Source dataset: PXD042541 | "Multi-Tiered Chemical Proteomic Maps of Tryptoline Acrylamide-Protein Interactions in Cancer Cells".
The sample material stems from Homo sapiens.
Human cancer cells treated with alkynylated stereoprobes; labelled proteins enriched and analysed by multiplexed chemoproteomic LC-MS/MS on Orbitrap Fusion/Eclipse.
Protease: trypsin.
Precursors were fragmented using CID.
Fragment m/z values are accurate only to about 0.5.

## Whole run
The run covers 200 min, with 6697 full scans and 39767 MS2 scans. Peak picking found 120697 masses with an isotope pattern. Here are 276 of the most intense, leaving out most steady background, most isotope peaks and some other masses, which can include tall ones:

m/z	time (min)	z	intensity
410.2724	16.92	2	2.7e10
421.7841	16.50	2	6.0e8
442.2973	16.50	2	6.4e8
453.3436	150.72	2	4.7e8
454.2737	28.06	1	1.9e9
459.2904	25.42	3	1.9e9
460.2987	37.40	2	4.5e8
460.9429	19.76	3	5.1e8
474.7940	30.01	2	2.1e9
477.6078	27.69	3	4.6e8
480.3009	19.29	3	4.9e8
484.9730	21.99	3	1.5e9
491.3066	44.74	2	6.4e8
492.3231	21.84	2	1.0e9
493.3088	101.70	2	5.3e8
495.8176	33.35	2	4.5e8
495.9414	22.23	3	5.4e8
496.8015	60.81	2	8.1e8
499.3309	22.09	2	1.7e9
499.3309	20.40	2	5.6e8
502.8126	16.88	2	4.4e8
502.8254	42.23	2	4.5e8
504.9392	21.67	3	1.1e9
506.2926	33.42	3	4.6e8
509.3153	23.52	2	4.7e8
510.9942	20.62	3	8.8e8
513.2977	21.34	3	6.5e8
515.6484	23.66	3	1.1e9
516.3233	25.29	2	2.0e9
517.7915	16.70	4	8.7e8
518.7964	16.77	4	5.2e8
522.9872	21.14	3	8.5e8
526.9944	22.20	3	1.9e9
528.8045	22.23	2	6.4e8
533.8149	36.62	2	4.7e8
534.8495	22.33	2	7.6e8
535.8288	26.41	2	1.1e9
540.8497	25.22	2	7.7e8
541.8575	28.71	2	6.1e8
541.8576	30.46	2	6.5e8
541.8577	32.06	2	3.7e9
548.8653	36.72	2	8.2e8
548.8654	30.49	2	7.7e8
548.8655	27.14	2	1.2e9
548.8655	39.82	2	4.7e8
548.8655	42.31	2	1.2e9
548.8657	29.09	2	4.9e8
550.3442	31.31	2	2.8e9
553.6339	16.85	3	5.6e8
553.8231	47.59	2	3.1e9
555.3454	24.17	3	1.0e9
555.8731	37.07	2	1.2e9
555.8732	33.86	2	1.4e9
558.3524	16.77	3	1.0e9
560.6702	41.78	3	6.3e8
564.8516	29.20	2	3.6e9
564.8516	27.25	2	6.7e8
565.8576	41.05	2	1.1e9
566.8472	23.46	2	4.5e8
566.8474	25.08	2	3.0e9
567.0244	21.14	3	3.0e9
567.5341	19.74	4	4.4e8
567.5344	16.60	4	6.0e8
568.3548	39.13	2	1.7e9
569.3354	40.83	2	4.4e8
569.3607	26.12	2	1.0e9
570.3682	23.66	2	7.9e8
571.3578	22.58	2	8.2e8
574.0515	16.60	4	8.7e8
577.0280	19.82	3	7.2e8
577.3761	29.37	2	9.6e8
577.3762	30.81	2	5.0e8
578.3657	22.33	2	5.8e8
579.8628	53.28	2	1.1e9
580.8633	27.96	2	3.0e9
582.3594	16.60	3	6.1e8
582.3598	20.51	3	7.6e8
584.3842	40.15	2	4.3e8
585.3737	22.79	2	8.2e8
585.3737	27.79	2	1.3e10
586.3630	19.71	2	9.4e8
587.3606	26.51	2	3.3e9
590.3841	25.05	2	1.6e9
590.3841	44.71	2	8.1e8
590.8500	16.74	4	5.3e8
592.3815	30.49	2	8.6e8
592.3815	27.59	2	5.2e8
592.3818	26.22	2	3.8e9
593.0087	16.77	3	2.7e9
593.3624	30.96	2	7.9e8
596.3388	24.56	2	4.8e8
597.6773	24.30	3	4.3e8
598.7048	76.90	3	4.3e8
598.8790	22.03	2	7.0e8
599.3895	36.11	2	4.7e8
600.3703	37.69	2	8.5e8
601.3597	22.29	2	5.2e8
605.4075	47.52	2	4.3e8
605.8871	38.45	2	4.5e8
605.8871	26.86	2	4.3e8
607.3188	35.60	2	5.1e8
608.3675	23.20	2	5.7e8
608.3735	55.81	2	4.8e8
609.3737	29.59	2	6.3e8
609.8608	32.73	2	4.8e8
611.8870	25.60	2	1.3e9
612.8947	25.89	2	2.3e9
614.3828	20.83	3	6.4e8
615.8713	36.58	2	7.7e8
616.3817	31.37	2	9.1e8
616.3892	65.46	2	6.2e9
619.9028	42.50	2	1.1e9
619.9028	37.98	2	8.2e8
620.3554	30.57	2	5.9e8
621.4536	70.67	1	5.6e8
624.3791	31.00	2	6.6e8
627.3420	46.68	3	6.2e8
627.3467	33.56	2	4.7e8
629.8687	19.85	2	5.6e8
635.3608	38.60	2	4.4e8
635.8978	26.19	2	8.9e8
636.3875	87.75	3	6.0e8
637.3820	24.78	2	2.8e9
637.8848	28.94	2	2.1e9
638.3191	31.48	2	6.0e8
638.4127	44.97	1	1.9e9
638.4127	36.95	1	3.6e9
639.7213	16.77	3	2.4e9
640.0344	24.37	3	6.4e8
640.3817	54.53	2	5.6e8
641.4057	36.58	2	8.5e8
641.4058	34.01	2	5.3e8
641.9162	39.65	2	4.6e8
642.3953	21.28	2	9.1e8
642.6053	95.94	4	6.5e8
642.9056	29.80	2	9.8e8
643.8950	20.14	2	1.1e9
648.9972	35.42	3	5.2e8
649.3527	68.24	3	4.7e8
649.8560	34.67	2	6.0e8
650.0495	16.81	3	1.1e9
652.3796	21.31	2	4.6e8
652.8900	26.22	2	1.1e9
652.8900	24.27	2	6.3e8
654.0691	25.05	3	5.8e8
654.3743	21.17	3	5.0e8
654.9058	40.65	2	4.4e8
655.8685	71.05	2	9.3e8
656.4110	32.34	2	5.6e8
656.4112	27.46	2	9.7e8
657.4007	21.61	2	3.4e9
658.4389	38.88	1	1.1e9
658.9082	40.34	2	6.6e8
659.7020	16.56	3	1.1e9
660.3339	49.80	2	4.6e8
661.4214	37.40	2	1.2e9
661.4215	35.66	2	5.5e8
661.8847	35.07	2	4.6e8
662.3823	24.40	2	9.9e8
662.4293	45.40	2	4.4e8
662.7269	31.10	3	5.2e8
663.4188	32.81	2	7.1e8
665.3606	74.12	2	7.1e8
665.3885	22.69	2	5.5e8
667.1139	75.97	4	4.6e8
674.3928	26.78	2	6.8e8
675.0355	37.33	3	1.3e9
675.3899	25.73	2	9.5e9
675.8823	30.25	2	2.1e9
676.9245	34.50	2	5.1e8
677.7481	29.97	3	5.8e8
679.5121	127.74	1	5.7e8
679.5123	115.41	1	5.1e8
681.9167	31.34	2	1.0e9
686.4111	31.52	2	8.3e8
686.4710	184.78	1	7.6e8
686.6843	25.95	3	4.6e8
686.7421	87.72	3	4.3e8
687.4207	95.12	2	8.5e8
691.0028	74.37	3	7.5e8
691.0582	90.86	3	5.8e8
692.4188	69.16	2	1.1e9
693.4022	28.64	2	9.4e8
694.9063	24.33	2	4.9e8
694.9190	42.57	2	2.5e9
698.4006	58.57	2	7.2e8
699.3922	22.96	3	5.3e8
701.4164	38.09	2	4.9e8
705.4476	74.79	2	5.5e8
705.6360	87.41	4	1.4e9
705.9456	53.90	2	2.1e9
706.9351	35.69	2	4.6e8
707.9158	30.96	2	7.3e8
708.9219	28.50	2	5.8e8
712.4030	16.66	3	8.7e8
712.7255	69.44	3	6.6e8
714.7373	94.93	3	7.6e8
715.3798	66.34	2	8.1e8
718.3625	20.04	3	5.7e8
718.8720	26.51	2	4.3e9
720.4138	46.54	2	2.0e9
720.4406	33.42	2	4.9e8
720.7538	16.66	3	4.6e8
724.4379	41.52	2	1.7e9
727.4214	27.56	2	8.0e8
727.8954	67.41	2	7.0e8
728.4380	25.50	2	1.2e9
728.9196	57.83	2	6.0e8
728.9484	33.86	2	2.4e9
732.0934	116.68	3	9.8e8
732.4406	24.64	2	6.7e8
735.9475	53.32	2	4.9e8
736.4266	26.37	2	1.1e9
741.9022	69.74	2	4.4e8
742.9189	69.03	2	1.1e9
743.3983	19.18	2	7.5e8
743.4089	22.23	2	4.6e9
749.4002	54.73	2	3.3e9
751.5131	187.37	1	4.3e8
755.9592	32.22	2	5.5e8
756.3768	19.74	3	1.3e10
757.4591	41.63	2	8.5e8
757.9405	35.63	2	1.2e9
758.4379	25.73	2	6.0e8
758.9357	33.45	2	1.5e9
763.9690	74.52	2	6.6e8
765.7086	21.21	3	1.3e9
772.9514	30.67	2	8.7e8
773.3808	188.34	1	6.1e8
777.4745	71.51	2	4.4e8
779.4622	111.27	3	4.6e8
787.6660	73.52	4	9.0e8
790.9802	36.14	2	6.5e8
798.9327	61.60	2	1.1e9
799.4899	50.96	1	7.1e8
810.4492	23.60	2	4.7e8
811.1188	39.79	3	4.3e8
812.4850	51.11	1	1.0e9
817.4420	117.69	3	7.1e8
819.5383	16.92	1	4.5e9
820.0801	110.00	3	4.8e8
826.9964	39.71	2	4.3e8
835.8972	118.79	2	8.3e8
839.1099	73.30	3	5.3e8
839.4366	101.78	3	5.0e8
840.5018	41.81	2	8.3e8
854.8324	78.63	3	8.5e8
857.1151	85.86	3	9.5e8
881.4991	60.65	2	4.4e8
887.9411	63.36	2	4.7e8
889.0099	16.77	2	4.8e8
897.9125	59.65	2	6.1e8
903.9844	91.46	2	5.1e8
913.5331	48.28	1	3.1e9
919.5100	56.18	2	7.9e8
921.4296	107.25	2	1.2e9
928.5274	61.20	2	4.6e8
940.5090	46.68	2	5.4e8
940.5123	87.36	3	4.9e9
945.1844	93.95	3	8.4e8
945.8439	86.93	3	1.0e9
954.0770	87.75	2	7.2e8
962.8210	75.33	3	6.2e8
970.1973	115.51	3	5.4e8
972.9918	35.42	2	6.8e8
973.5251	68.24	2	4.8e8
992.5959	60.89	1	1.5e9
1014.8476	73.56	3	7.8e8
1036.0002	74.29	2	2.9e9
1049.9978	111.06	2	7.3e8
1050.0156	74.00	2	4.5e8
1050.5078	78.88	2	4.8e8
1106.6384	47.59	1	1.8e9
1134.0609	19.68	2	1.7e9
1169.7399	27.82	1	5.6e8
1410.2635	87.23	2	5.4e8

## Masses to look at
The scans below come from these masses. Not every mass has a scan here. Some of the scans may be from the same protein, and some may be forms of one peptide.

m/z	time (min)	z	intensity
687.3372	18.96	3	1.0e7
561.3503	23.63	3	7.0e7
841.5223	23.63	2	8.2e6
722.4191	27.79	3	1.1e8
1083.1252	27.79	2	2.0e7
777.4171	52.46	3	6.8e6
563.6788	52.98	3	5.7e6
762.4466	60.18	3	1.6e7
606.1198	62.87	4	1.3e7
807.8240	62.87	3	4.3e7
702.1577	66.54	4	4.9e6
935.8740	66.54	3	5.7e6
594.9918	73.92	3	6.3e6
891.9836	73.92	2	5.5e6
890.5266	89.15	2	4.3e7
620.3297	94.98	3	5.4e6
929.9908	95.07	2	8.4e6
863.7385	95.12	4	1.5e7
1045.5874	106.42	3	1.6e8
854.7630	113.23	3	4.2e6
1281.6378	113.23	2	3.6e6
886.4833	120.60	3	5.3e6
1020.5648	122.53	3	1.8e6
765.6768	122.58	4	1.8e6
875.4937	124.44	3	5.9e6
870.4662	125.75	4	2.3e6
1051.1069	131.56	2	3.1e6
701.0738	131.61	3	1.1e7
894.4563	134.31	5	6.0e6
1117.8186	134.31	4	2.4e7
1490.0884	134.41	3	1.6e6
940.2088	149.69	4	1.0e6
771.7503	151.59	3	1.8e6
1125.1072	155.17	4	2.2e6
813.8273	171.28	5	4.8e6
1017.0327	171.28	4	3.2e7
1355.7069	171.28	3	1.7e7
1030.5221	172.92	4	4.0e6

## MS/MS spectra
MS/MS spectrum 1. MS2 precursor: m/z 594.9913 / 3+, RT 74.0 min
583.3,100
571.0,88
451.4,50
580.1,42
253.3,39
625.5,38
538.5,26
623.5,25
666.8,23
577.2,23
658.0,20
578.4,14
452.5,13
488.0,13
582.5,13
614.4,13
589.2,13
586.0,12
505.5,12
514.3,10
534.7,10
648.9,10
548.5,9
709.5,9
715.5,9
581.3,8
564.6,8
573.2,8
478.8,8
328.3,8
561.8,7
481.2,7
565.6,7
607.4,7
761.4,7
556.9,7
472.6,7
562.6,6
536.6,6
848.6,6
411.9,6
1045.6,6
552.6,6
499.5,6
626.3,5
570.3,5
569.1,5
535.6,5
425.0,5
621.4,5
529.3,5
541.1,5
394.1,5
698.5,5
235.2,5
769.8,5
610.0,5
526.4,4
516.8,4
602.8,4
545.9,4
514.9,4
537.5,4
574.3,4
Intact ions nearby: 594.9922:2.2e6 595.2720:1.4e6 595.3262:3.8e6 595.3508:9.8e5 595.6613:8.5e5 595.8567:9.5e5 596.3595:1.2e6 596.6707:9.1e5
Best match: QDLMNIAGTTLSSK[+304.2071] (prob. 99%)
Protein: T-complex protein 1 subunit beta (CCT2, P78371)
What each peak is: 451.4 = y1, 452.5 = y1 iso1, 499.5 = y7++, 514.3 = b10-H2O++, 538.5 = y2, 571.0 = b11-H2O++, 580.1 = b11++, 582.5 = y9-H2O++, 589.2 = p-H2O+++, 607.4 = y3-H2O, 614.4 = b12-H2O++, 623.5 = b12++, 625.5 = y3, 658.0 = b13-H2O++, 666.8 = b13++, 698.5 = b6-NH3, 715.5 = b6, 1045.6 = b10

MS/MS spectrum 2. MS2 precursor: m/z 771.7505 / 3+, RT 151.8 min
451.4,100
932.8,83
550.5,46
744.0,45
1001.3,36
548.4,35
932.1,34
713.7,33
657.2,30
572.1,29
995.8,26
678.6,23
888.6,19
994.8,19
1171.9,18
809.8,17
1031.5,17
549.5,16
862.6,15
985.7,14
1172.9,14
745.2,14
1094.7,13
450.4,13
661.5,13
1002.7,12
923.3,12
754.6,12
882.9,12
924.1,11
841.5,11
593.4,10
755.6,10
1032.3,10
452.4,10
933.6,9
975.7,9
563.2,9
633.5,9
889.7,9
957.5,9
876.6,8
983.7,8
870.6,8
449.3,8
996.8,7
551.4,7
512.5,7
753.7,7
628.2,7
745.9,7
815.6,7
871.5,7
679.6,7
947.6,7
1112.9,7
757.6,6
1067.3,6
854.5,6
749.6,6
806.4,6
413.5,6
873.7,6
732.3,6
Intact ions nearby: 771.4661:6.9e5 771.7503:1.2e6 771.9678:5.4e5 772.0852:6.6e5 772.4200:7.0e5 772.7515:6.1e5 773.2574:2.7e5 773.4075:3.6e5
Best match: EGTIGDMAILGITESFQVK[+304.2071] (prob. 99%)
Protein: T-complex protein 1 subunit beta (CCT2, P78371)
What each peak is: 413.5 = y4++, 451.4 = y1, 452.4 = y1 iso1, 550.5 = y2, 551.4 = y2 iso1, 572.1 = y7++, 657.2 = y9++, 661.5 = y3-NH3, 678.6 = y3, 679.6 = y3 iso1, 713.7 = y10++, 873.7 = b17-H2O++, 882.9 = b17++, 888.6 = b9, 889.7 = b9 iso1, 923.3 = b18-H2O++, 932.1 = b18++, 1171.9 = b12, 1172.9 = b12 iso1

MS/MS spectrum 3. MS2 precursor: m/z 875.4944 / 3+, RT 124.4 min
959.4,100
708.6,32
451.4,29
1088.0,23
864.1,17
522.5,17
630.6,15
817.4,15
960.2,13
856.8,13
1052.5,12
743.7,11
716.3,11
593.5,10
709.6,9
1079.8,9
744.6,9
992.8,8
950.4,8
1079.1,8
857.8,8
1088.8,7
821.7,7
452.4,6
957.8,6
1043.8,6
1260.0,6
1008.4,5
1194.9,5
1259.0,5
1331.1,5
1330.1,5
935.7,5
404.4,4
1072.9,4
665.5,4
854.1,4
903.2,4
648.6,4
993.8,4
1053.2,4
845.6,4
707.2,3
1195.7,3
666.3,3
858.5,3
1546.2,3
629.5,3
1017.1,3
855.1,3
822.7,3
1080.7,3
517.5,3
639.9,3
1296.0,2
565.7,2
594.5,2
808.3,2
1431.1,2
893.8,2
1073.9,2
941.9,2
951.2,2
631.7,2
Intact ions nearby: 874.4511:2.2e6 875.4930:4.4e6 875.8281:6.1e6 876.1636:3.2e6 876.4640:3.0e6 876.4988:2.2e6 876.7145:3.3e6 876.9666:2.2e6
Best match: [+304.2071]-VLIIITDGEATDSGNIDAAK[+304.2071] (prob. 99%)
Protein: Integrin alpha-L (ITGAL, P20701)
What each peak is: 404.4 = b1, 451.4 = y1, 452.4 = y1 iso1, 517.5 = b2, 522.5 = y2, 593.5 = y3, 594.5 = y3 iso1, 630.6 = b3, 631.7 = b3 iso1, 648.6 = y10++, 665.5 = b10++, 707.2 = b11-H2O++, 708.6 = y4, 709.6 = y4 iso1, 716.3 = b11++, 743.7 = b4, 817.4 = b13++, 821.7 = y5, 822.7 = y5 iso1, 845.6 = b14++, 856.8 = b5, 857.8 = b5 iso1, 893.8 = b15-H2O++, 935.7 = y6, 957.8 = b6, 959.4 = b16++, 992.8 = y7, 993.8 = y7 iso1, 1052.5 = b18++, 1072.9 = b7, 1073.9 = b7 iso1, 1079.8 = y8, 1080.7 = y8 iso1, 1088.0 = b19++, 1194.9 = y9, 1195.7 = y9 iso1, 1259.0 = b9, 1431.1 = b11

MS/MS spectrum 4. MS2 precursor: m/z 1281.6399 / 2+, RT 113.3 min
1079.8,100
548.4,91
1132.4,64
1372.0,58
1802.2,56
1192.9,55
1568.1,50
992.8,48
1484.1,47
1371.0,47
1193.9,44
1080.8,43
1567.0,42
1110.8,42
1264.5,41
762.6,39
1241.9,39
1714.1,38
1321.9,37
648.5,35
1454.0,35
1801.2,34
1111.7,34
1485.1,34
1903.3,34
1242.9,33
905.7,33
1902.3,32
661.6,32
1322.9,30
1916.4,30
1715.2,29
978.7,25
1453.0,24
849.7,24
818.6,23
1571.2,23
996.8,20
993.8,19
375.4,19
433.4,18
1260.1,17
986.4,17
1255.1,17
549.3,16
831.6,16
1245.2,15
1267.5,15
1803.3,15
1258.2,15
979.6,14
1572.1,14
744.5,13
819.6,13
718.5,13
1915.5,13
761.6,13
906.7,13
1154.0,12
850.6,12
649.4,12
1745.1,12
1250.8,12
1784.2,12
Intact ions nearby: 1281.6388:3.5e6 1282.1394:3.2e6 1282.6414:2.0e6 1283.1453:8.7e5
Best match: [+304.2071]-QDLTSFNMELSSSGISADLSR (prob. 99%)
Protein: Integrin alpha-L (ITGAL, P20701)
What each peak is: 375.4 = y3, 433.4 = b1, 548.4 = b2, 549.3 = b2 iso1, 648.5 = y6, 649.4 = y6 iso1, 661.6 = b3, 744.5 = b4-H2O or y7-NH3, 761.6 = y7, 762.6 = b4, 818.6 = y8, 819.6 = y8 iso1, 831.6 = b5-H2O, 849.7 = b5, 850.6 = b5 iso1, 905.7 = y9, 906.7 = y9 iso1, 978.7 = b6-H2O, 992.8 = y10, 993.8 = y10 iso1, 996.8 = b6, 1079.8 = y11, 1080.8 = y11 iso1, 1110.8 = b7, 1111.7 = b7 iso1, 1192.9 = y12, 1193.9 = y12 iso1, 1241.9 = b8, 1242.9 = b8 iso1, 1321.9 = y13, 1322.9 = y13 iso1, 1371.0 = b9, 1453.0 = y14, 1484.1 = b10, 1485.1 = b10 iso1, 1567.0 = y15, 1568.1 = y15 iso1, 1571.2 = b11, 1572.1 = b11 iso1, 1714.1 = y16, 1715.2 = y16 iso1, 1745.1 = b13, 1784.2 = b14-H2O or y17-NH3, 1801.2 = y17, 1802.2 = b14, 1803.3 = b14 iso1, 1902.3 = y18, 1903.3 = y18 iso1

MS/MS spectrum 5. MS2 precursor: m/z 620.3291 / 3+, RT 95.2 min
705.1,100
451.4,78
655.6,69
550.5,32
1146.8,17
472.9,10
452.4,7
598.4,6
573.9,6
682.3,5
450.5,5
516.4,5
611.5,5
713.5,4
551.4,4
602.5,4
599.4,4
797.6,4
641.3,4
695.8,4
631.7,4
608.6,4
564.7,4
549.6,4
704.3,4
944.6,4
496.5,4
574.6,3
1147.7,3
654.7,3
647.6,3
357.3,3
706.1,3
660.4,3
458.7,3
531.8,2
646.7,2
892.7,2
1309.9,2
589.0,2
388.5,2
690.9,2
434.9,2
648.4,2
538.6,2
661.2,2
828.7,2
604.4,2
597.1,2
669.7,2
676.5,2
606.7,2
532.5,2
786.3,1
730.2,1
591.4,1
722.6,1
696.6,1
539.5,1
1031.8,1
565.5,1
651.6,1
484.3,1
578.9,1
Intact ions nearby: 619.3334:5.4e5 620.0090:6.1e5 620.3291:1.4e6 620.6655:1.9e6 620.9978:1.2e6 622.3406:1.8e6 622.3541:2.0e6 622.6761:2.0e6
Best match: [+304.2071]-TEFDFSDYVK[+304.2071] (prob. 99%)
Protein: Integrin alpha-L (ITGAL, P20701)
What each peak is: 357.3 = y3++, 451.4 = y1, 452.4 = y1 iso1, 472.9 = b5++, 516.4 = b6++, 550.5 = y2, 551.4 = y2 iso1, 573.9 = b7++, 655.6 = b8++, 682.3 = b3, 705.1 = b9++, 713.5 = y3, 797.6 = b4, 944.6 = b5, 1146.8 = b7, 1147.7 = b7 iso1

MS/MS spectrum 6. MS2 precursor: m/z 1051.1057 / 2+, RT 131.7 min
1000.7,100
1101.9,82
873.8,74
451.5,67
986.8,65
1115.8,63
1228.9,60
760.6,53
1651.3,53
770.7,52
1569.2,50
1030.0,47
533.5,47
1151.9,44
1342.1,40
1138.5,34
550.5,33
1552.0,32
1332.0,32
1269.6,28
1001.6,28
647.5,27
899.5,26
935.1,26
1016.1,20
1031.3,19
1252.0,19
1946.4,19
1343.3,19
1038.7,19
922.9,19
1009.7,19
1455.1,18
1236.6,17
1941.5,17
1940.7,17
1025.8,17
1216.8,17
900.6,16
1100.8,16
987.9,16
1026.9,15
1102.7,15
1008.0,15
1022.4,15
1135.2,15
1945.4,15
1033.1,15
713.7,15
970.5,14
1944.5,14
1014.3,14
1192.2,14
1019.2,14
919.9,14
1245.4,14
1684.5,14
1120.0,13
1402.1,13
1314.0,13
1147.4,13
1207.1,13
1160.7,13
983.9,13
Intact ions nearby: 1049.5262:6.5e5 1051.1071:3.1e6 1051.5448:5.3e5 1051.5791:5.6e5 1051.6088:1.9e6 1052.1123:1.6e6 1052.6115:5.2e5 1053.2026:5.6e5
Best match: [+304.2071]-LDNLLLDTEGYVK[+304.2071] (prob. 99%)
Protein: Serine/threonine-protein kinase N1 (PKN1, Q16512)
What each peak is: 451.5 = y1, 533.5 = b2, 550.5 = y2, 647.5 = b3, 713.7 = y3, 760.6 = b4, 770.7 = y4, 873.8 = b5, 899.5 = y5, 900.6 = y5 iso1, 986.8 = b6, 987.9 = b6 iso1, 1000.7 = y6, 1001.6 = y6 iso1, 1101.9 = b7, 1102.7 = b7 iso1, 1115.8 = y7, 1228.9 = y8, 1314.0 = b9-H2O, 1332.0 = b9, 1342.1 = y9, 1455.1 = y10, 1552.0 = b11, 1569.2 = y11, 1651.3 = b12

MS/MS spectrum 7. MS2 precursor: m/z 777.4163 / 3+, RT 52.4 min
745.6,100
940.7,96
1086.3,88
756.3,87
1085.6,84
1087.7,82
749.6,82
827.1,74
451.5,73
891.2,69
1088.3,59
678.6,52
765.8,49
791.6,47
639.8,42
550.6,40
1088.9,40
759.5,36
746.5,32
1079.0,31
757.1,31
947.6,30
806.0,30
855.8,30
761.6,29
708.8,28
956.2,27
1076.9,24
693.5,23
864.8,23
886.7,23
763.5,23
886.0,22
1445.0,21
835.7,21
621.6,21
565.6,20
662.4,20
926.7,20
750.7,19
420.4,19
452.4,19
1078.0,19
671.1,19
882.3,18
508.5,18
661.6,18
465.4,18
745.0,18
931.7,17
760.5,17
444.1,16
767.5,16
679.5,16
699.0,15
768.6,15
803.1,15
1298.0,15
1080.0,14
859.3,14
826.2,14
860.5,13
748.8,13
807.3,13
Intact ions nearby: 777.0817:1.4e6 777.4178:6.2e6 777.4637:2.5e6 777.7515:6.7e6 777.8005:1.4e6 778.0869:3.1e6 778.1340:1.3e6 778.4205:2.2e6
Best match: [+304.2071]-DIETTTMSNFHAQVK[+304.2071] (prob. 99%)
Protein: Lysine-specific demethylase RSBN1L (RSBN1L, Q6PCB5)
What each peak is: 420.4 = b1, 444.1 = y5++, 451.5 = y1, 452.4 = y1 iso1, 550.6 = y2, 661.6 = y3-NH3, 662.4 = b3, 678.6 = y3, 679.5 = y3 iso1, 745.6 = b4-H2O, 746.5 = b4-H2O iso1, 749.6 = y4, 750.7 = y4 iso1, 763.5 = b4, 791.6 = b11++, 827.1 = b12++, 864.8 = b5, 882.3 = b13-H2O++, 886.7 = y5, 891.2 = b13++, 931.7 = b14-H2O++, 940.7 = b14++, 956.2 = y14++, 1445.0 = b10

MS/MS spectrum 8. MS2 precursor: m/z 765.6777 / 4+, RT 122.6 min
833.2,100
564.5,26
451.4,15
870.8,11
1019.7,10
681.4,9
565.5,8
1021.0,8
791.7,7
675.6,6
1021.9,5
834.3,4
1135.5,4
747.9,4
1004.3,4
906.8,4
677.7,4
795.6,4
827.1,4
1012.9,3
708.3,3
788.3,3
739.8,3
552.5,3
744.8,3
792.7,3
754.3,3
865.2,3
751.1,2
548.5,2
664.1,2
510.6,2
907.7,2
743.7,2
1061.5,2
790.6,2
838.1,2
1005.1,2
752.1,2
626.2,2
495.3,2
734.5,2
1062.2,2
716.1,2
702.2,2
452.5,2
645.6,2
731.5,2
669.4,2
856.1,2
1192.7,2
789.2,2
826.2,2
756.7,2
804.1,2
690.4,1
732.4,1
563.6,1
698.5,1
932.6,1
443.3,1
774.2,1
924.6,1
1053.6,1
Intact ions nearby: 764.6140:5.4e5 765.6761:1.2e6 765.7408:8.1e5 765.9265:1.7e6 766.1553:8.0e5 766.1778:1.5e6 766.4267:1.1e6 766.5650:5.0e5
Best match: [+304.2071]-MEPEDIPTDELK[+304.2071]DFNIIK[+304.2071] (prob. 99%)
Protein: Zinc finger and BTB domain-containing protein 1 (ZBTB1, Q9Y2K1)
What each peak is: 451.4 = y1, 452.5 = y1 iso1, 564.5 = y2, 677.7 = y3, 681.4 = y12+++, 743.7 = y7++, 906.8 = b5, 907.7 = b5 iso1, 1004.3 = b12++, 1019.7 = b6

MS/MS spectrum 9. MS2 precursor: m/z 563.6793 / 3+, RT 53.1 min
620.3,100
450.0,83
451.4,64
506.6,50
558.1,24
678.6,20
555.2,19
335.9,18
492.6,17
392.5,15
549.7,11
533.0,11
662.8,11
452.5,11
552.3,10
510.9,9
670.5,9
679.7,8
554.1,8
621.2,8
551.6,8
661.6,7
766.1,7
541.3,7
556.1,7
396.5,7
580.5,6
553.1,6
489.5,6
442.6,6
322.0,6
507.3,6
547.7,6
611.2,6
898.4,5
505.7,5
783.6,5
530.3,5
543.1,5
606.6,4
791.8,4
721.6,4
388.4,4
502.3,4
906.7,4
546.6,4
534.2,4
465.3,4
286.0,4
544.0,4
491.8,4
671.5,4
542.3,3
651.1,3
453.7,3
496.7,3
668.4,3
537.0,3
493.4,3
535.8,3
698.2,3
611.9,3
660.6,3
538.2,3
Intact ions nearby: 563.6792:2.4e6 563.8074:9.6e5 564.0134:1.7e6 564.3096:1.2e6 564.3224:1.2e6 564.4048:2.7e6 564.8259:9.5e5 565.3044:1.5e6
Best match: [+304.2071]-HEVIN[+0.9840]INLK[+304.2071] (prob. 98%)
Protein: Glutathione S-transferase omega-1 (GSTO1, P78417)
What each peak is: 335.9 = b3++, 392.5 = b4++, 450.0 = b5++, 451.4 = y1, 452.5 = y1 iso1, 506.6 = b6++, 558.1 = p-H2O+++, 620.3 = b8++, 670.5 = b3, 671.5 = b3 iso1, 678.6 = y3, 679.7 = y3 iso1, 783.6 = b4, 906.7 = y5

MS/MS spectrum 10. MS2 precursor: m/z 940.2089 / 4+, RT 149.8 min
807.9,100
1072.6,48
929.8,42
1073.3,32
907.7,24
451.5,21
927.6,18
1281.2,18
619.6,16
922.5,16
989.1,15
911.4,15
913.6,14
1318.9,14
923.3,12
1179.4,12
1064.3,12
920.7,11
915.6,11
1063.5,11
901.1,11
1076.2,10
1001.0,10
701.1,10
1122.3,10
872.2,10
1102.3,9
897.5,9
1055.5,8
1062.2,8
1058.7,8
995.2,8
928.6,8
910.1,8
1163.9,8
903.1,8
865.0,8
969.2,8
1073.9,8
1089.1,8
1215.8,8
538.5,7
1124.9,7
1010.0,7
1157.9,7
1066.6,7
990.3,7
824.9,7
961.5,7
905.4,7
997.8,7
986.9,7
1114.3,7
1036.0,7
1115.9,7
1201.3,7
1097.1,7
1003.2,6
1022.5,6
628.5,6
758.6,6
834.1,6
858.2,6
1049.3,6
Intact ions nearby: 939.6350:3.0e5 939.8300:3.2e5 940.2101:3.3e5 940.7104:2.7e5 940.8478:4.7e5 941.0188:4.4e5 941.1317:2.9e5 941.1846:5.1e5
Best match: [+304.2071]-VAMNYLQLYNVPDC[+57.0215]LEDIQDADC[+57.0215]SSSK[+304.2071] at M+1 (prob. 85%); else other (prob. 15%)
Protein: Zinc finger and BTB domain-containing protein 1 (ZBTB1, Q9Y2K1)
What each peak is: 451.5 = y1, 538.5 = y2, 807.9 = b11++, 913.6 = b13++, 1058.7 = y7, 1072.6 = y16++, 1122.3 = y17++, 1179.4 = y18++

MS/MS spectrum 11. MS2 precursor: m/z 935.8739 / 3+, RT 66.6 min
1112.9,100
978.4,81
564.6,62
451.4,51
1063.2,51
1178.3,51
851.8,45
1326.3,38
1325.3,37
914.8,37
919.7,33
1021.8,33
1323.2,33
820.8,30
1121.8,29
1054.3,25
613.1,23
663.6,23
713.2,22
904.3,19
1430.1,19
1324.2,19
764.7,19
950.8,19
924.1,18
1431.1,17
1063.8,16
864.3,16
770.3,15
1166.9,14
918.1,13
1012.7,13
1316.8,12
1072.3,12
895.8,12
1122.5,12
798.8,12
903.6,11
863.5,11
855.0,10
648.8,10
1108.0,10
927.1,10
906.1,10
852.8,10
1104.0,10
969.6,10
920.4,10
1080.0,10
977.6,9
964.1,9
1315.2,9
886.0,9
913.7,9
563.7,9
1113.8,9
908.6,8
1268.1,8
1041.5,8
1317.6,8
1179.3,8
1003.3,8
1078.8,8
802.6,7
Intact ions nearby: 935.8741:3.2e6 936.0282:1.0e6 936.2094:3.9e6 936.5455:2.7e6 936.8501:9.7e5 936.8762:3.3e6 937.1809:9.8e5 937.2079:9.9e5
Best match: [+304.2071]-SSLK[+304.2071]AEAENTSEVSTVLK[+304.2071] (prob. 99%)
Protein: Serine/threonine-protein kinase N1 (PKN1, Q16512)
What each peak is: 451.4 = y1, 564.6 = y2, 613.1 = b6++, 648.8 = b7++, 663.6 = y3, 713.2 = b8++, 764.7 = y4, 770.3 = b9++, 820.8 = b10++, 851.8 = y5, 852.8 = y5 iso1, 864.3 = b11++, 919.7 = b12-H2O++, 950.8 = y6, 978.4 = b13++, 1012.7 = b14-H2O++, 1021.8 = b14++, 1063.2 = b15-H2O++, 1072.3 = b15++, 1078.8 = b5-NH3, 1108.0 = y15++, 1112.9 = b16-H2O++, 1121.8 = b16++, 1166.9 = y8, 1178.3 = b17++

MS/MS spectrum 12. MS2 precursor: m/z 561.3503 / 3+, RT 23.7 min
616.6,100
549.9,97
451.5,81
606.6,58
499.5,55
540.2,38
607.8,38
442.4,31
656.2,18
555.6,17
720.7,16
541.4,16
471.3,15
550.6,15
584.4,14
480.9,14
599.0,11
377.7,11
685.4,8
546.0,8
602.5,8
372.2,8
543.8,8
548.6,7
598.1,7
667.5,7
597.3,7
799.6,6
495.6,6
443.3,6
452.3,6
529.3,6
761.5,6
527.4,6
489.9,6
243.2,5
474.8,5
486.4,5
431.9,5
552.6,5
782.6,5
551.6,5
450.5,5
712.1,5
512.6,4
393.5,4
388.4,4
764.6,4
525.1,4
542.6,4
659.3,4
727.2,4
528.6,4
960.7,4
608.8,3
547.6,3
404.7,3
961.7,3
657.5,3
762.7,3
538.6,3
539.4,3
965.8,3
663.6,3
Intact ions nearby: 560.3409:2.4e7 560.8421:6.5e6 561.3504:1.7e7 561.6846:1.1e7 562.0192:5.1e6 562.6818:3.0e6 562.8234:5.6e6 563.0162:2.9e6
Best match: LEEVLTNK[+304.2071]K[+304.2071] (prob. 99%)
Protein: Glutathione S-transferase omega-1 (GSTO1, P78417)
What each peak is: 243.2 = b2, 372.2 = b3, 442.4 = y2++, 451.5 = y1, 452.3 = y1 iso1, 471.3 = b4, 480.9 = y7+++, 499.5 = y3++, 549.9 = y4++, 555.6 = p-H2O+++, 584.4 = b5, 606.6 = y5++, 616.6 = b8++, 656.2 = y6++, 685.4 = b6, 720.7 = y7++, 799.6 = b7

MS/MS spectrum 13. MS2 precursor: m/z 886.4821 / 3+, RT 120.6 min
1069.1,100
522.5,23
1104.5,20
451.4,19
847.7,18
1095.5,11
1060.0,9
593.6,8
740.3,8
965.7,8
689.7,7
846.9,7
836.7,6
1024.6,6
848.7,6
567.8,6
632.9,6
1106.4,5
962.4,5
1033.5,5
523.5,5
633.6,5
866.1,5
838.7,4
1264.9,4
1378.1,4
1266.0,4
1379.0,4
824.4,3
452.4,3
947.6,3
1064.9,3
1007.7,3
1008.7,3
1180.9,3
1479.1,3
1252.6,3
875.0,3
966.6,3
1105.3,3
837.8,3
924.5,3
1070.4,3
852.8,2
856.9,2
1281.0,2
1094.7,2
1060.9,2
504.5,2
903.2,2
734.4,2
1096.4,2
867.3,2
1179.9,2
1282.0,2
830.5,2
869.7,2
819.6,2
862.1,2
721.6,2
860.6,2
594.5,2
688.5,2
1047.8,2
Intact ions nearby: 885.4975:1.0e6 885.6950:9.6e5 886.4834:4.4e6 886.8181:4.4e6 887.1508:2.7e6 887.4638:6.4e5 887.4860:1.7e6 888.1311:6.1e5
Best match: [+304.2071]-SIQTIC[+57.0215]SGLLTDVEDQAAK[+304.2071] (prob. 99%)
Protein: Lysine-specific demethylase RSBN1L (RSBN1L, Q6PCB5)
What each peak is: 451.4 = y1, 452.4 = y1 iso1, 522.5 = y2, 523.5 = y2 iso1, 593.6 = y3, 594.5 = y3 iso1, 633.6 = b3, 721.6 = y4, 836.7 = y5, 837.8 = y5 iso1, 847.7 = b5, 848.7 = b5 iso1, 947.6 = y6-H2O, 965.7 = y6, 966.6 = y6 iso1, 1007.7 = b6, 1064.9 = y7, 1094.7 = b7, 1095.5 = b18-H2O++, 1104.5 = b18++, 1179.9 = y8, 1264.9 = b9, 1266.0 = b9 iso1, 1378.1 = b10, 1379.0 = b10 iso1, 1479.1 = b11

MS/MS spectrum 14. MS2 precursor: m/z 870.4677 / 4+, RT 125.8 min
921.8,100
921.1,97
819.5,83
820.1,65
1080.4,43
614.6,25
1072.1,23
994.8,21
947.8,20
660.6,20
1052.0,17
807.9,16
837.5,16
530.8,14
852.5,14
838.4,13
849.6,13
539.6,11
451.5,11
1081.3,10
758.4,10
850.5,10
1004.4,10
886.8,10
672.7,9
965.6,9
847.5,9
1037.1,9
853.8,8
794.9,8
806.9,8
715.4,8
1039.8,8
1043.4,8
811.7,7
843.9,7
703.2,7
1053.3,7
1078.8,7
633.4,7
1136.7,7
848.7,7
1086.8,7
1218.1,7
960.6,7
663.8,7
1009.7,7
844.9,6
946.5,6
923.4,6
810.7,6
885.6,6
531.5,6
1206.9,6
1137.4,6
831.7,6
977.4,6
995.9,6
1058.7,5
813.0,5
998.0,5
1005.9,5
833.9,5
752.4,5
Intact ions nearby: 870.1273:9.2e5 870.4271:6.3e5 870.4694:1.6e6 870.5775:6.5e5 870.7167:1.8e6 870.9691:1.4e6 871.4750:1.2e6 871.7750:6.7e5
Best match: [+304.2071]-EADEESLQLGNFPEPLFDVC[+57.0215]K[+304.2071]K[+304.2071] at M+1 (prob. 99%)
Protein: Zinc finger and BTB domain-containing protein 1 (ZBTB1, Q9Y2K1)
What each peak is: 451.5 = y1, 758.4 = y14+++, 807.9 = y8++, 819.5 = b12++, 921.1 = y10++, 965.6 = b6, 994.8 = y11++, 1052.0 = y12++, 1080.4 = y13++, 1136.7 = y14++, 1218.1 = b19++

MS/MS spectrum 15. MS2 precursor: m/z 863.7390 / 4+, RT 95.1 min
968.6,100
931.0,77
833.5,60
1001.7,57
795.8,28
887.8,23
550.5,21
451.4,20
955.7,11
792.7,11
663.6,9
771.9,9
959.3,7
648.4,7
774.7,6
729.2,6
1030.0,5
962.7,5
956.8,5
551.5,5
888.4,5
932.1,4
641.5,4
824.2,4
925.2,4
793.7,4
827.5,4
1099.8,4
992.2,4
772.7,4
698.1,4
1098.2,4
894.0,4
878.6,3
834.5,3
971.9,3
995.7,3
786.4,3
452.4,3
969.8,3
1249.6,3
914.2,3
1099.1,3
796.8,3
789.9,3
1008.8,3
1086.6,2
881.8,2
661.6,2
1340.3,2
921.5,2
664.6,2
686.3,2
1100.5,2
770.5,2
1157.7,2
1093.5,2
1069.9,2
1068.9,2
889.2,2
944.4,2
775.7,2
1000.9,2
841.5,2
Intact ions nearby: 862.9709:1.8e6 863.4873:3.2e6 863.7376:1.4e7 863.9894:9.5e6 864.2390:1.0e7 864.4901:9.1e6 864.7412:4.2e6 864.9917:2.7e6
Best match: [+304.2071]-GVEAIPEGSHIK[+304.2071]DNEQALYELVK[+304.2071] (prob. 99%)
Protein: Mesoderm induction early response protein 1 (MIER1, Q8N108)
What each peak is: 451.4 = y1, 452.4 = y1 iso1, 550.5 = y2, 551.5 = y2 iso1, 641.5 = b10++, 661.6 = b4, 663.6 = y3, 664.6 = y3 iso1, 698.1 = b11++, 771.9 = b16+++, 792.7 = y4, 793.7 = y4 iso1, 795.8 = b17+++, 833.5 = b18+++, 887.8 = b19+++ or y18-H2O+++, 914.2 = b12++, 931.0 = b20+++, 955.7 = y5, 956.8 = y5 iso1, 968.6 = b21+++, 1001.7 = b22+++, 1068.9 = y6

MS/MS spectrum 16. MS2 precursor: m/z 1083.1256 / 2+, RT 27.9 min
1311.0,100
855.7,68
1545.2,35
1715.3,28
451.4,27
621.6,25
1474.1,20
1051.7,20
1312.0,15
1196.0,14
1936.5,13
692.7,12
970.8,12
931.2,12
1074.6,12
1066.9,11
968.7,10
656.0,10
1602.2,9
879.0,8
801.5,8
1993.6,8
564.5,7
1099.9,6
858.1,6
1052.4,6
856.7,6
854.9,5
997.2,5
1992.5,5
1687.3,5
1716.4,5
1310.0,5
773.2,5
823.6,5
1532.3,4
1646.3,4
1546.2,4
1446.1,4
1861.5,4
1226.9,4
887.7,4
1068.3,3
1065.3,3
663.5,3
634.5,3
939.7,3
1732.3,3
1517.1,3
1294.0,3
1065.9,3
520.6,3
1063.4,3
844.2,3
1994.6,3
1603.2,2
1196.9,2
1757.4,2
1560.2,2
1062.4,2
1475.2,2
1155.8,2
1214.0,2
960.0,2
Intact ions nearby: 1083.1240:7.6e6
Best match: [+304.2071]-SQNK[+304.2071]EDYAGLK[+304.2071] (prob. 99%)
Protein: Glutathione S-transferase omega-1 (GSTO1, P78417)
What each peak is: 451.4 = y1, 520.6 = b2, 564.5 = y2, 621.6 = y3, 634.5 = b3, 656.0 = b6++, 692.7 = y4, 801.5 = b9++, 823.6 = y9++, 855.7 = y5, 856.7 = y5 iso1, 887.7 = y10++, 970.8 = y6, 1066.9 = b4, 1074.6 = p-H2O++, 1099.9 = y7, 1196.0 = b5, 1196.9 = b5 iso1, 1294.0 = b6-NH3, 1311.0 = b6, 1312.0 = b6 iso1, 1446.1 = a7, 1474.1 = b7, 1475.2 = b7 iso1, 1517.1 = a8, 1532.3 = y8, 1545.2 = b8, 1546.2 = b8 iso1, 1602.2 = b9, 1603.2 = b9 iso1, 1646.3 = y9, 1715.3 = b10, 1716.4 = b10 iso1

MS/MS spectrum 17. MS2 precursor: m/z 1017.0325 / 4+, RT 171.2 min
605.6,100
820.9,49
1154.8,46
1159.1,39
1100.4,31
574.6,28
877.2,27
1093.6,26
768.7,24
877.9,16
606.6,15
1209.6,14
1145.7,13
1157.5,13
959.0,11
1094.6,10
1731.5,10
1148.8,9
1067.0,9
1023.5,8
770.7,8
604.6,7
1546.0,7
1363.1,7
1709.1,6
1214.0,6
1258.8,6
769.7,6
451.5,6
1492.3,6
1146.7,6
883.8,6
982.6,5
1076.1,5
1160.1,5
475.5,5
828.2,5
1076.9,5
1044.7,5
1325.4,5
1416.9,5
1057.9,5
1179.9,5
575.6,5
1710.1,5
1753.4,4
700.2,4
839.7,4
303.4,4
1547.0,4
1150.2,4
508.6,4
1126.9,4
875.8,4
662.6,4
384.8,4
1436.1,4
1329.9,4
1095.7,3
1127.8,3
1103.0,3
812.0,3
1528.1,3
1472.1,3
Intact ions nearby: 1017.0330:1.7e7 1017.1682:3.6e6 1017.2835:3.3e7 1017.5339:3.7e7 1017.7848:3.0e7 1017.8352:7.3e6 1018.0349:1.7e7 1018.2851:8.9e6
Best match: [+304.2071]-GLVPVLENSQGQLIYESAITC[+57.0215]EYLDEAYPGK[+304.2071] (prob. 90%)
Protein: Glutathione S-transferase omega-1 (GSTO1, P78417)
What each peak is: 303.4 = y3++, 451.5 = y1, 475.5 = b2, 508.6 = y2, 574.6 = b3, 575.6 = b3 iso1, 605.6 = y3, 606.6 = y3 iso1, 768.7 = y4, 769.7 = y4 iso1, 770.7 = b5, 820.9 = b13++, 839.7 = y5, 875.8 = y12++, 877.2 = b14++, 883.8 = b6, 959.0 = b15++, 1023.5 = b16++, 1057.9 = b17-H2O++, 1067.0 = b17++ or y16-H2O++, 1126.9 = b8, 1127.8 = b8 iso1, 1157.5 = y17++, 1159.1 = b19++, 1209.6 = b20++, 1325.4 = y20-H2O++, 1363.1 = y21++, 1753.4 = b14

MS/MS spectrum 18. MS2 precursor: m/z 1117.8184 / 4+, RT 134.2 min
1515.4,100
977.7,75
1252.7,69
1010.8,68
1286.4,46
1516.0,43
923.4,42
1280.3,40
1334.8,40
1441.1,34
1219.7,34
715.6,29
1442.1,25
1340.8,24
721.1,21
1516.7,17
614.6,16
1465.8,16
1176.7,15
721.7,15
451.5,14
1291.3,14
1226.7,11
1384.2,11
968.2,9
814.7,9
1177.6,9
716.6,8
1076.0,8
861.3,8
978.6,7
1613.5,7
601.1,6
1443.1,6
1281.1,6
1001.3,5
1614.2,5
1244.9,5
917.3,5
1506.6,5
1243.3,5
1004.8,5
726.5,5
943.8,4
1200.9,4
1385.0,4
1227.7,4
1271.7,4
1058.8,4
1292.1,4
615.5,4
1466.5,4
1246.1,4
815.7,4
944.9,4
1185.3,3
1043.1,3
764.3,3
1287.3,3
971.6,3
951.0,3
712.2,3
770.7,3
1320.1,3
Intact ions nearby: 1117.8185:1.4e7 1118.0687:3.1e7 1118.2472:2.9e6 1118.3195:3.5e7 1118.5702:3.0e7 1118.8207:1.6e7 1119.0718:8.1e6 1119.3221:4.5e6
Best match: [+304.2071]-GHGFITPADGGPDIFLHISDVEGEYVPVEGDEVTYK[+304.2071] (prob. 90%)
Protein: Calcium-regulated heat-stable protein 1 (CARHSP1, Q9Y2V2)
What each peak is: 451.5 = y1, 601.1 = b9++, 614.6 = y2, 615.5 = y2 iso1, 715.6 = y3, 716.6 = y3 iso1, 721.1 = y10++, 764.3 = b13++, 770.7 = y11++, 814.7 = y4, 815.7 = y4 iso1, 943.8 = y5, 1058.8 = y6, 1076.0 = b18++ or b28+++, 1176.7 = b20++, 1200.9 = b9, 1244.9 = y8, 1246.1 = y8 iso1, 1441.1 = y10, 1442.1 = y10 iso1

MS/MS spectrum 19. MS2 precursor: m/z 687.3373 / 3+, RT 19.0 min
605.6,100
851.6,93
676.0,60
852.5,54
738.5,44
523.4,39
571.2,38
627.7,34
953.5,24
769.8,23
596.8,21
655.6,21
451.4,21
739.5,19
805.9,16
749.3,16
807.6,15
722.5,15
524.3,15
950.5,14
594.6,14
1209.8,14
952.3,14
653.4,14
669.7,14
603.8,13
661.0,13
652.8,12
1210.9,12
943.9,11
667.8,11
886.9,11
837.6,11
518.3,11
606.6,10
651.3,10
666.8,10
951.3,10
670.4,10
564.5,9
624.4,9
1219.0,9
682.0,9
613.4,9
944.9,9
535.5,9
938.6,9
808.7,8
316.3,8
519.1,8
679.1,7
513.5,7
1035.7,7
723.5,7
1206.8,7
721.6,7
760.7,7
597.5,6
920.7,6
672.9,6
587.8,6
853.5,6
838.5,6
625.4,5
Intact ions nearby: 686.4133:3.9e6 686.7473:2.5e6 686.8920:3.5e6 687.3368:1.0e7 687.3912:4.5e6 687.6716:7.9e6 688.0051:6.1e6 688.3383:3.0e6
Best match: [+304.2071]-WC[+57.0215]AEPSSTVNTPHNR (prob. 99%)
Protein: Zinc finger and BTB domain-containing protein 1 (ZBTB1, Q9Y2K1)
What each peak is: 513.5 = y9++, 523.4 = y4, 524.3 = y4 iso1, 605.6 = y11++, 624.4 = y5, 661.0 = y12-H2O++, 722.5 = b3, 723.5 = b3 iso1, 738.5 = y6, 739.5 = y6 iso1, 769.8 = b11++, 837.6 = y7, 838.5 = y7 iso1, 851.6 = b4, 852.5 = b4 iso1, 938.6 = y8, 943.9 = b14++, 1035.7 = b6, 1209.8 = y11, 1210.9 = y11 iso1

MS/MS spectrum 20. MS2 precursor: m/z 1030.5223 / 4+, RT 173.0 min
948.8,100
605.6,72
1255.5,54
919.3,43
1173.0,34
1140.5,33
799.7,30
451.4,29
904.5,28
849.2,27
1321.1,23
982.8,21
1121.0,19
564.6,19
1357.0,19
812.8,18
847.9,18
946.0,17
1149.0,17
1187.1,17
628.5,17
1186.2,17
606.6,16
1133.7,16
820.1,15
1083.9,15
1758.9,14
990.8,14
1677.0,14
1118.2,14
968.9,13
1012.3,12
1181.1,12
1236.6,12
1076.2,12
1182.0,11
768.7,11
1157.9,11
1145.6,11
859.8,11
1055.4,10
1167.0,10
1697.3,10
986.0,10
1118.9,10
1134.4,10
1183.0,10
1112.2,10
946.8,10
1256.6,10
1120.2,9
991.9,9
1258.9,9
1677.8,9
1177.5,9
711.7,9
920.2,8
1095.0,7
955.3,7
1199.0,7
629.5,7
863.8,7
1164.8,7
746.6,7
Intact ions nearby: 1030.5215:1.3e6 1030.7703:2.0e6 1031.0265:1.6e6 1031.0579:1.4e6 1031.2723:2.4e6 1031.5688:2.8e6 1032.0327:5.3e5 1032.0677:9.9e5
Relative to scan 17, the neutral mass is about 53.96 Da heavier. The peaks in common include scan 17's y1, y3 and y4. Moved by the same mass, divided by the ion's charge: that scan's b3 to 628.5 (b6 here), b15++ to 986.0 (b18++ here), b20++ to 1236.6 (b23++ here).
Best match: NPFGLVPVLENSQGQLIYESAITC[+57.0215]EYLDEAYPGK[+304.2071] (prob. 60%); else other (prob. 40%)
Protein: Glutathione S-transferase omega-1 (GSTO1, P78417), if the peptide is right
What each peak is: 451.4 = y1, 605.6 = y3, 606.6 = y3 iso1, 628.5 = b6, 629.5 = b6 iso1, 768.7 = y4, 968.9 = y6, 986.0 = b18++, 1083.9 = y7, 1120.2 = b21-H2O++, 1236.6 = b23++

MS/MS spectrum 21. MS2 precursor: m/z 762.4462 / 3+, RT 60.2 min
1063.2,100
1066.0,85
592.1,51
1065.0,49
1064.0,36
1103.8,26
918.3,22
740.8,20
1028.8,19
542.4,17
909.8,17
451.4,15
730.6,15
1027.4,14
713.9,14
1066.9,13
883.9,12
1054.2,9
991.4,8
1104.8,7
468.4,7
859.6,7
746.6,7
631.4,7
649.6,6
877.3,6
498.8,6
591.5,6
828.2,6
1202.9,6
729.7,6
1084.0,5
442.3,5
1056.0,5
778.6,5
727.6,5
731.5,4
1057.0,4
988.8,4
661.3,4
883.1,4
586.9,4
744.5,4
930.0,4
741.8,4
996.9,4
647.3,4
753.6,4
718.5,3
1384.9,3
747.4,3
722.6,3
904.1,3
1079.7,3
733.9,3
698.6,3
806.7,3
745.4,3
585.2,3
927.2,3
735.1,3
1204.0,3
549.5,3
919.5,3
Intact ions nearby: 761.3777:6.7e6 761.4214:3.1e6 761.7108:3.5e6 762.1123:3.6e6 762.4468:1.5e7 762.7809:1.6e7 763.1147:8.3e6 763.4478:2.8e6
Best match: [+304.2071]-YYVEEDVSIK[+304.2071]K[+304.2071] (prob. 99%)
Protein: Zinc finger and BTB domain-containing protein 1 (ZBTB1, Q9Y2K1)
What each peak is: 451.4 = y1, 468.4 = b1, 542.4 = y4++, 592.1 = y5++, 631.4 = b2, 649.6 = y6++, 713.9 = y7++, 730.6 = b3, 731.5 = b3 iso1, 778.6 = y8++, 828.2 = y9++, 859.6 = b4, 883.9 = y2, 918.3 = b10++, 988.8 = b5, 996.9 = y3, 1084.0 = y4, 1103.8 = b6, 1104.8 = b6 iso1, 1202.9 = b7, 1204.0 = b7 iso1, 1384.9 = b9-H2O

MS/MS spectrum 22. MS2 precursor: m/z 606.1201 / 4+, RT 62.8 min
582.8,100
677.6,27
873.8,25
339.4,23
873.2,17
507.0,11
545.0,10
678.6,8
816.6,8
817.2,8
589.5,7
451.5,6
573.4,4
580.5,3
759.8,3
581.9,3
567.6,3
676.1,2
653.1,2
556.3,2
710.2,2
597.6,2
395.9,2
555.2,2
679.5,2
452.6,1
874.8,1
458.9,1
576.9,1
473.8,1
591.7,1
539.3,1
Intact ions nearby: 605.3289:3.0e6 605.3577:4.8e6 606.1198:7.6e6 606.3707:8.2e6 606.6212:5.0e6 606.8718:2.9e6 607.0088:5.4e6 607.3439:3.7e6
Best match: [+304.2071]-IK[+304.2071]EEPVNVNIPEK[+304.2071] (prob. 99%)
Protein: Lysine-specific demethylase RSBN1L (RSBN1L, Q6PCB5)
What each peak is: 339.4 = y3++, 451.5 = y1, 452.6 = y1 iso1, 580.5 = y2, 582.8 = b10+++, 653.1 = b6++, 677.6 = y3, 678.6 = y3 iso1, 710.2 = b7++, 759.8 = b8++, 816.6 = b9++, 873.2 = b10++

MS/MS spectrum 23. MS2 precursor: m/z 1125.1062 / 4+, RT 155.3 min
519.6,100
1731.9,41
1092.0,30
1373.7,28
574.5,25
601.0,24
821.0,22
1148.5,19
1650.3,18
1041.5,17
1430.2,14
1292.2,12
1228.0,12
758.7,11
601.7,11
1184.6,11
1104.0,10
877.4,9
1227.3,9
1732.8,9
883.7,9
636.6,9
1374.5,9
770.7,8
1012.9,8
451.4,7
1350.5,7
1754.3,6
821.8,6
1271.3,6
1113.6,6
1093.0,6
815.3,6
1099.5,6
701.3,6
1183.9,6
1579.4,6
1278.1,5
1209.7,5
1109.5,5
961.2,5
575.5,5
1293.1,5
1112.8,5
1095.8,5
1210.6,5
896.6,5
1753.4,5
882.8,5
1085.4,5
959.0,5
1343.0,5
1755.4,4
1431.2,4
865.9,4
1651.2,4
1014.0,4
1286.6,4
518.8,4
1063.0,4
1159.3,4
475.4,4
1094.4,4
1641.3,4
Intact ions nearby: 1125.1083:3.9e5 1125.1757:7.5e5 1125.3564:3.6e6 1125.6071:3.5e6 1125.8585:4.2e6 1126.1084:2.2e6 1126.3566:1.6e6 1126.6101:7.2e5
Against scan 17, the neutral mass is about 432.29 Da heavier. Recurring here: scan 17's b2, b3, b5, b14++ and y1. Shifted by that mass, divided by the ion's charge: scan 17's y3++ to 519.6 (y4++ here), y12++ to 1092.0 (y13++ here).
Best match: [+304.2071]-GLVPVLENSQGQLIYESAITC[+57.0215]EYLDEAYPGK[+304.2071]K[+304.2071] (prob. 99%)
Protein: Glutathione S-transferase omega-1 (GSTO1, P78417)
What each peak is: 451.4 = y1, 475.4 = b2, 519.6 = y4++, 574.5 = b3, 575.5 = b3 iso1, 601.0 = y5++, 636.6 = y6++, 758.7 = y8++, 770.7 = b5, 815.3 = y9++, 877.4 = b14++, 883.7 = y2 or b6, 896.6 = y10++, 961.2 = y11++, 1012.9 = b7, 1014.0 = b7 iso1, 1092.0 = y13++, 1148.5 = y14++, 1227.3 = y16++

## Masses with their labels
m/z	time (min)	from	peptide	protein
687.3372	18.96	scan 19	[+304.2071]-WC[+57.0215]AEPSSTVNTPHNR	ZBTB1
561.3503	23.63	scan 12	LEEVLTNK[+304.2071]K[+304.2071]	GSTO1
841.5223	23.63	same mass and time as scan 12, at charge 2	LEEVLTNK[+304.2071]K[+304.2071]	GSTO1
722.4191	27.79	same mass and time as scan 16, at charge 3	[+304.2071]-SQNK[+304.2071]EDYAGLK[+304.2071]	GSTO1
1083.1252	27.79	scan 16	[+304.2071]-SQNK[+304.2071]EDYAGLK[+304.2071]	GSTO1
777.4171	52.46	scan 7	[+304.2071]-DIETTTMSNFHAQVK[+304.2071]	RSBN1L
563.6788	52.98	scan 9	[+304.2071]-HEVIN[+0.9840]INLK[+304.2071]	GSTO1
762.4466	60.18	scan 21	[+304.2071]-YYVEEDVSIK[+304.2071]K[+304.2071]	ZBTB1
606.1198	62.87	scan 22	[+304.2071]-IK[+304.2071]EEPVNVNIPEK[+304.2071]	RSBN1L
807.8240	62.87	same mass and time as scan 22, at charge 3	[+304.2071]-IK[+304.2071]EEPVNVNIPEK[+304.2071]	RSBN1L
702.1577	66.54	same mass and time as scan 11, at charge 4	[+304.2071]-SSLK[+304.2071]AEAENTSEVSTVLK[+304.2071]	PKN1
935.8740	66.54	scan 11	[+304.2071]-SSLK[+304.2071]AEAENTSEVSTVLK[+304.2071]	PKN1
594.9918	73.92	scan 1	QDLMNIAGTTLSSK[+304.2071]	CCT2
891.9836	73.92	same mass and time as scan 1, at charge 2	QDLMNIAGTTLSSK[+304.2071]	CCT2
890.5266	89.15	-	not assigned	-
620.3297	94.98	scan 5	[+304.2071]-TEFDFSDYVK[+304.2071]	ITGAL
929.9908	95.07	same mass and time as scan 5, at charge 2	[+304.2071]-TEFDFSDYVK[+304.2071]	ITGAL
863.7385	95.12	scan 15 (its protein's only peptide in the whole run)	[+304.2071]-GVEAIPEGSHIK[+304.2071]DNEQALYELVK[+304.2071]	MIER1 (rests on one peptide)
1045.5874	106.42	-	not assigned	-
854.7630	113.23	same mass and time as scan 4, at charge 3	[+304.2071]-QDLTSFNMELSSSGISADLSR	ITGAL
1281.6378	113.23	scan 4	[+304.2071]-QDLTSFNMELSSSGISADLSR	ITGAL
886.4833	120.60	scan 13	[+304.2071]-SIQTIC[+57.0215]SGLLTDVEDQAAK[+304.2071]	RSBN1L
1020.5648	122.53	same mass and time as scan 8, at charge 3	[+304.2071]-MEPEDIPTDELK[+304.2071]DFNIIK[+304.2071]	ZBTB1
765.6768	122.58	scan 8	[+304.2071]-MEPEDIPTDELK[+304.2071]DFNIIK[+304.2071]	ZBTB1
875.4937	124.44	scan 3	[+304.2071]-VLIIITDGEATDSGNIDAAK[+304.2071]	ITGAL
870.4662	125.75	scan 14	[+304.2071]-EADEESLQLGNFPEPLFDVC[+57.0215]K[+304.2071]K[+304.2071] at M+1	ZBTB1
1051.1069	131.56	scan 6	[+304.2071]-LDNLLLDTEGYVK[+304.2071]	PKN1
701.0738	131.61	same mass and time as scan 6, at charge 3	[+304.2071]-LDNLLLDTEGYVK[+304.2071]	PKN1
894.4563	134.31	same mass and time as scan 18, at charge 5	[+304.2071]-GHGFITPADGGPDIFLHISDVEGEYVPVEGDEVTYK[+304.2071]	CARHSP1
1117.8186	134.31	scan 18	[+304.2071]-GHGFITPADGGPDIFLHISDVEGEYVPVEGDEVTYK[+304.2071]	CARHSP1
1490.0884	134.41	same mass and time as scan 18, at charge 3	[+304.2071]-GHGFITPADGGPDIFLHISDVEGEYVPVEGDEVTYK[+304.2071]	CARHSP1
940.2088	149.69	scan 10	[+304.2071]-VAMNYLQLYNVPDC[+57.0215]LEDIQDADC[+57.0215]SSSK[+304.2071] at M+1	ZBTB1
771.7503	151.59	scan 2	EGTIGDMAILGITESFQVK[+304.2071]	CCT2
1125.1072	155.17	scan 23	[+304.2071]-GLVPVLENSQGQLIYESAITC[+57.0215]EYLDEAYPGK[+304.2071]K[+304.2071]	GSTO1
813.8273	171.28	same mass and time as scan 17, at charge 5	[+304.2071]-GLVPVLENSQGQLIYESAITC[+57.0215]EYLDEAYPGK[+304.2071]	GSTO1
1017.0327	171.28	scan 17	[+304.2071]-GLVPVLENSQGQLIYESAITC[+57.0215]EYLDEAYPGK[+304.2071]	GSTO1
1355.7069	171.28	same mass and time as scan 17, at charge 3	[+304.2071]-GLVPVLENSQGQLIYESAITC[+57.0215]EYLDEAYPGK[+304.2071]	GSTO1
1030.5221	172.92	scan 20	NPFGLVPVLENSQGQLIYESAITC[+57.0215]EYLDEAYPGK[+304.2071] (uncertain)	GSTO1, if the peptide is right

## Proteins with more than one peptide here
- Scans 1 and 2: 2 peptides of T-complex protein 1 subunit beta (CCT2, P78371). These scans cover residues 157-170 and 482-500 of its 535 residues.
- Scans 3, 4 and 5: 3 peptides of Integrin alpha-L (ITGAL, P20701). These scans cover residues 204-213, 258-277 and 340-360 of its 1170 residues.
- Scans 6 and 11: 2 peptides of Serine/threonine-protein kinase N1 (PKN1, Q16512). These scans cover residues 379-396 and 743-755 of its 942 residues.
- Scans 7, 13 and 22: 3 peptides of Lysine-specific demethylase RSBN1L (RSBN1L, Q6PCB5). These scans cover residues 275-293, 436-450 and 762-774 of its 846 residues.
- Scans 8, 10, 14, 19 and 21: 5 peptides of Zinc finger and BTB domain-containing protein 1 (ZBTB1, Q9Y2K1). These scans cover residues 99-125, 159-195, 329-346 and 372-382 of its 713 residues.
- Scans 9, 12, 16, 17 and 23: 5 peptides of Glutathione S-transferase omega-1 (GSTO1, P78417). These scans cover residues 49-57, 70-101, 133-143 and 153-161 of its 241 residues. Scan 20 may belong here too.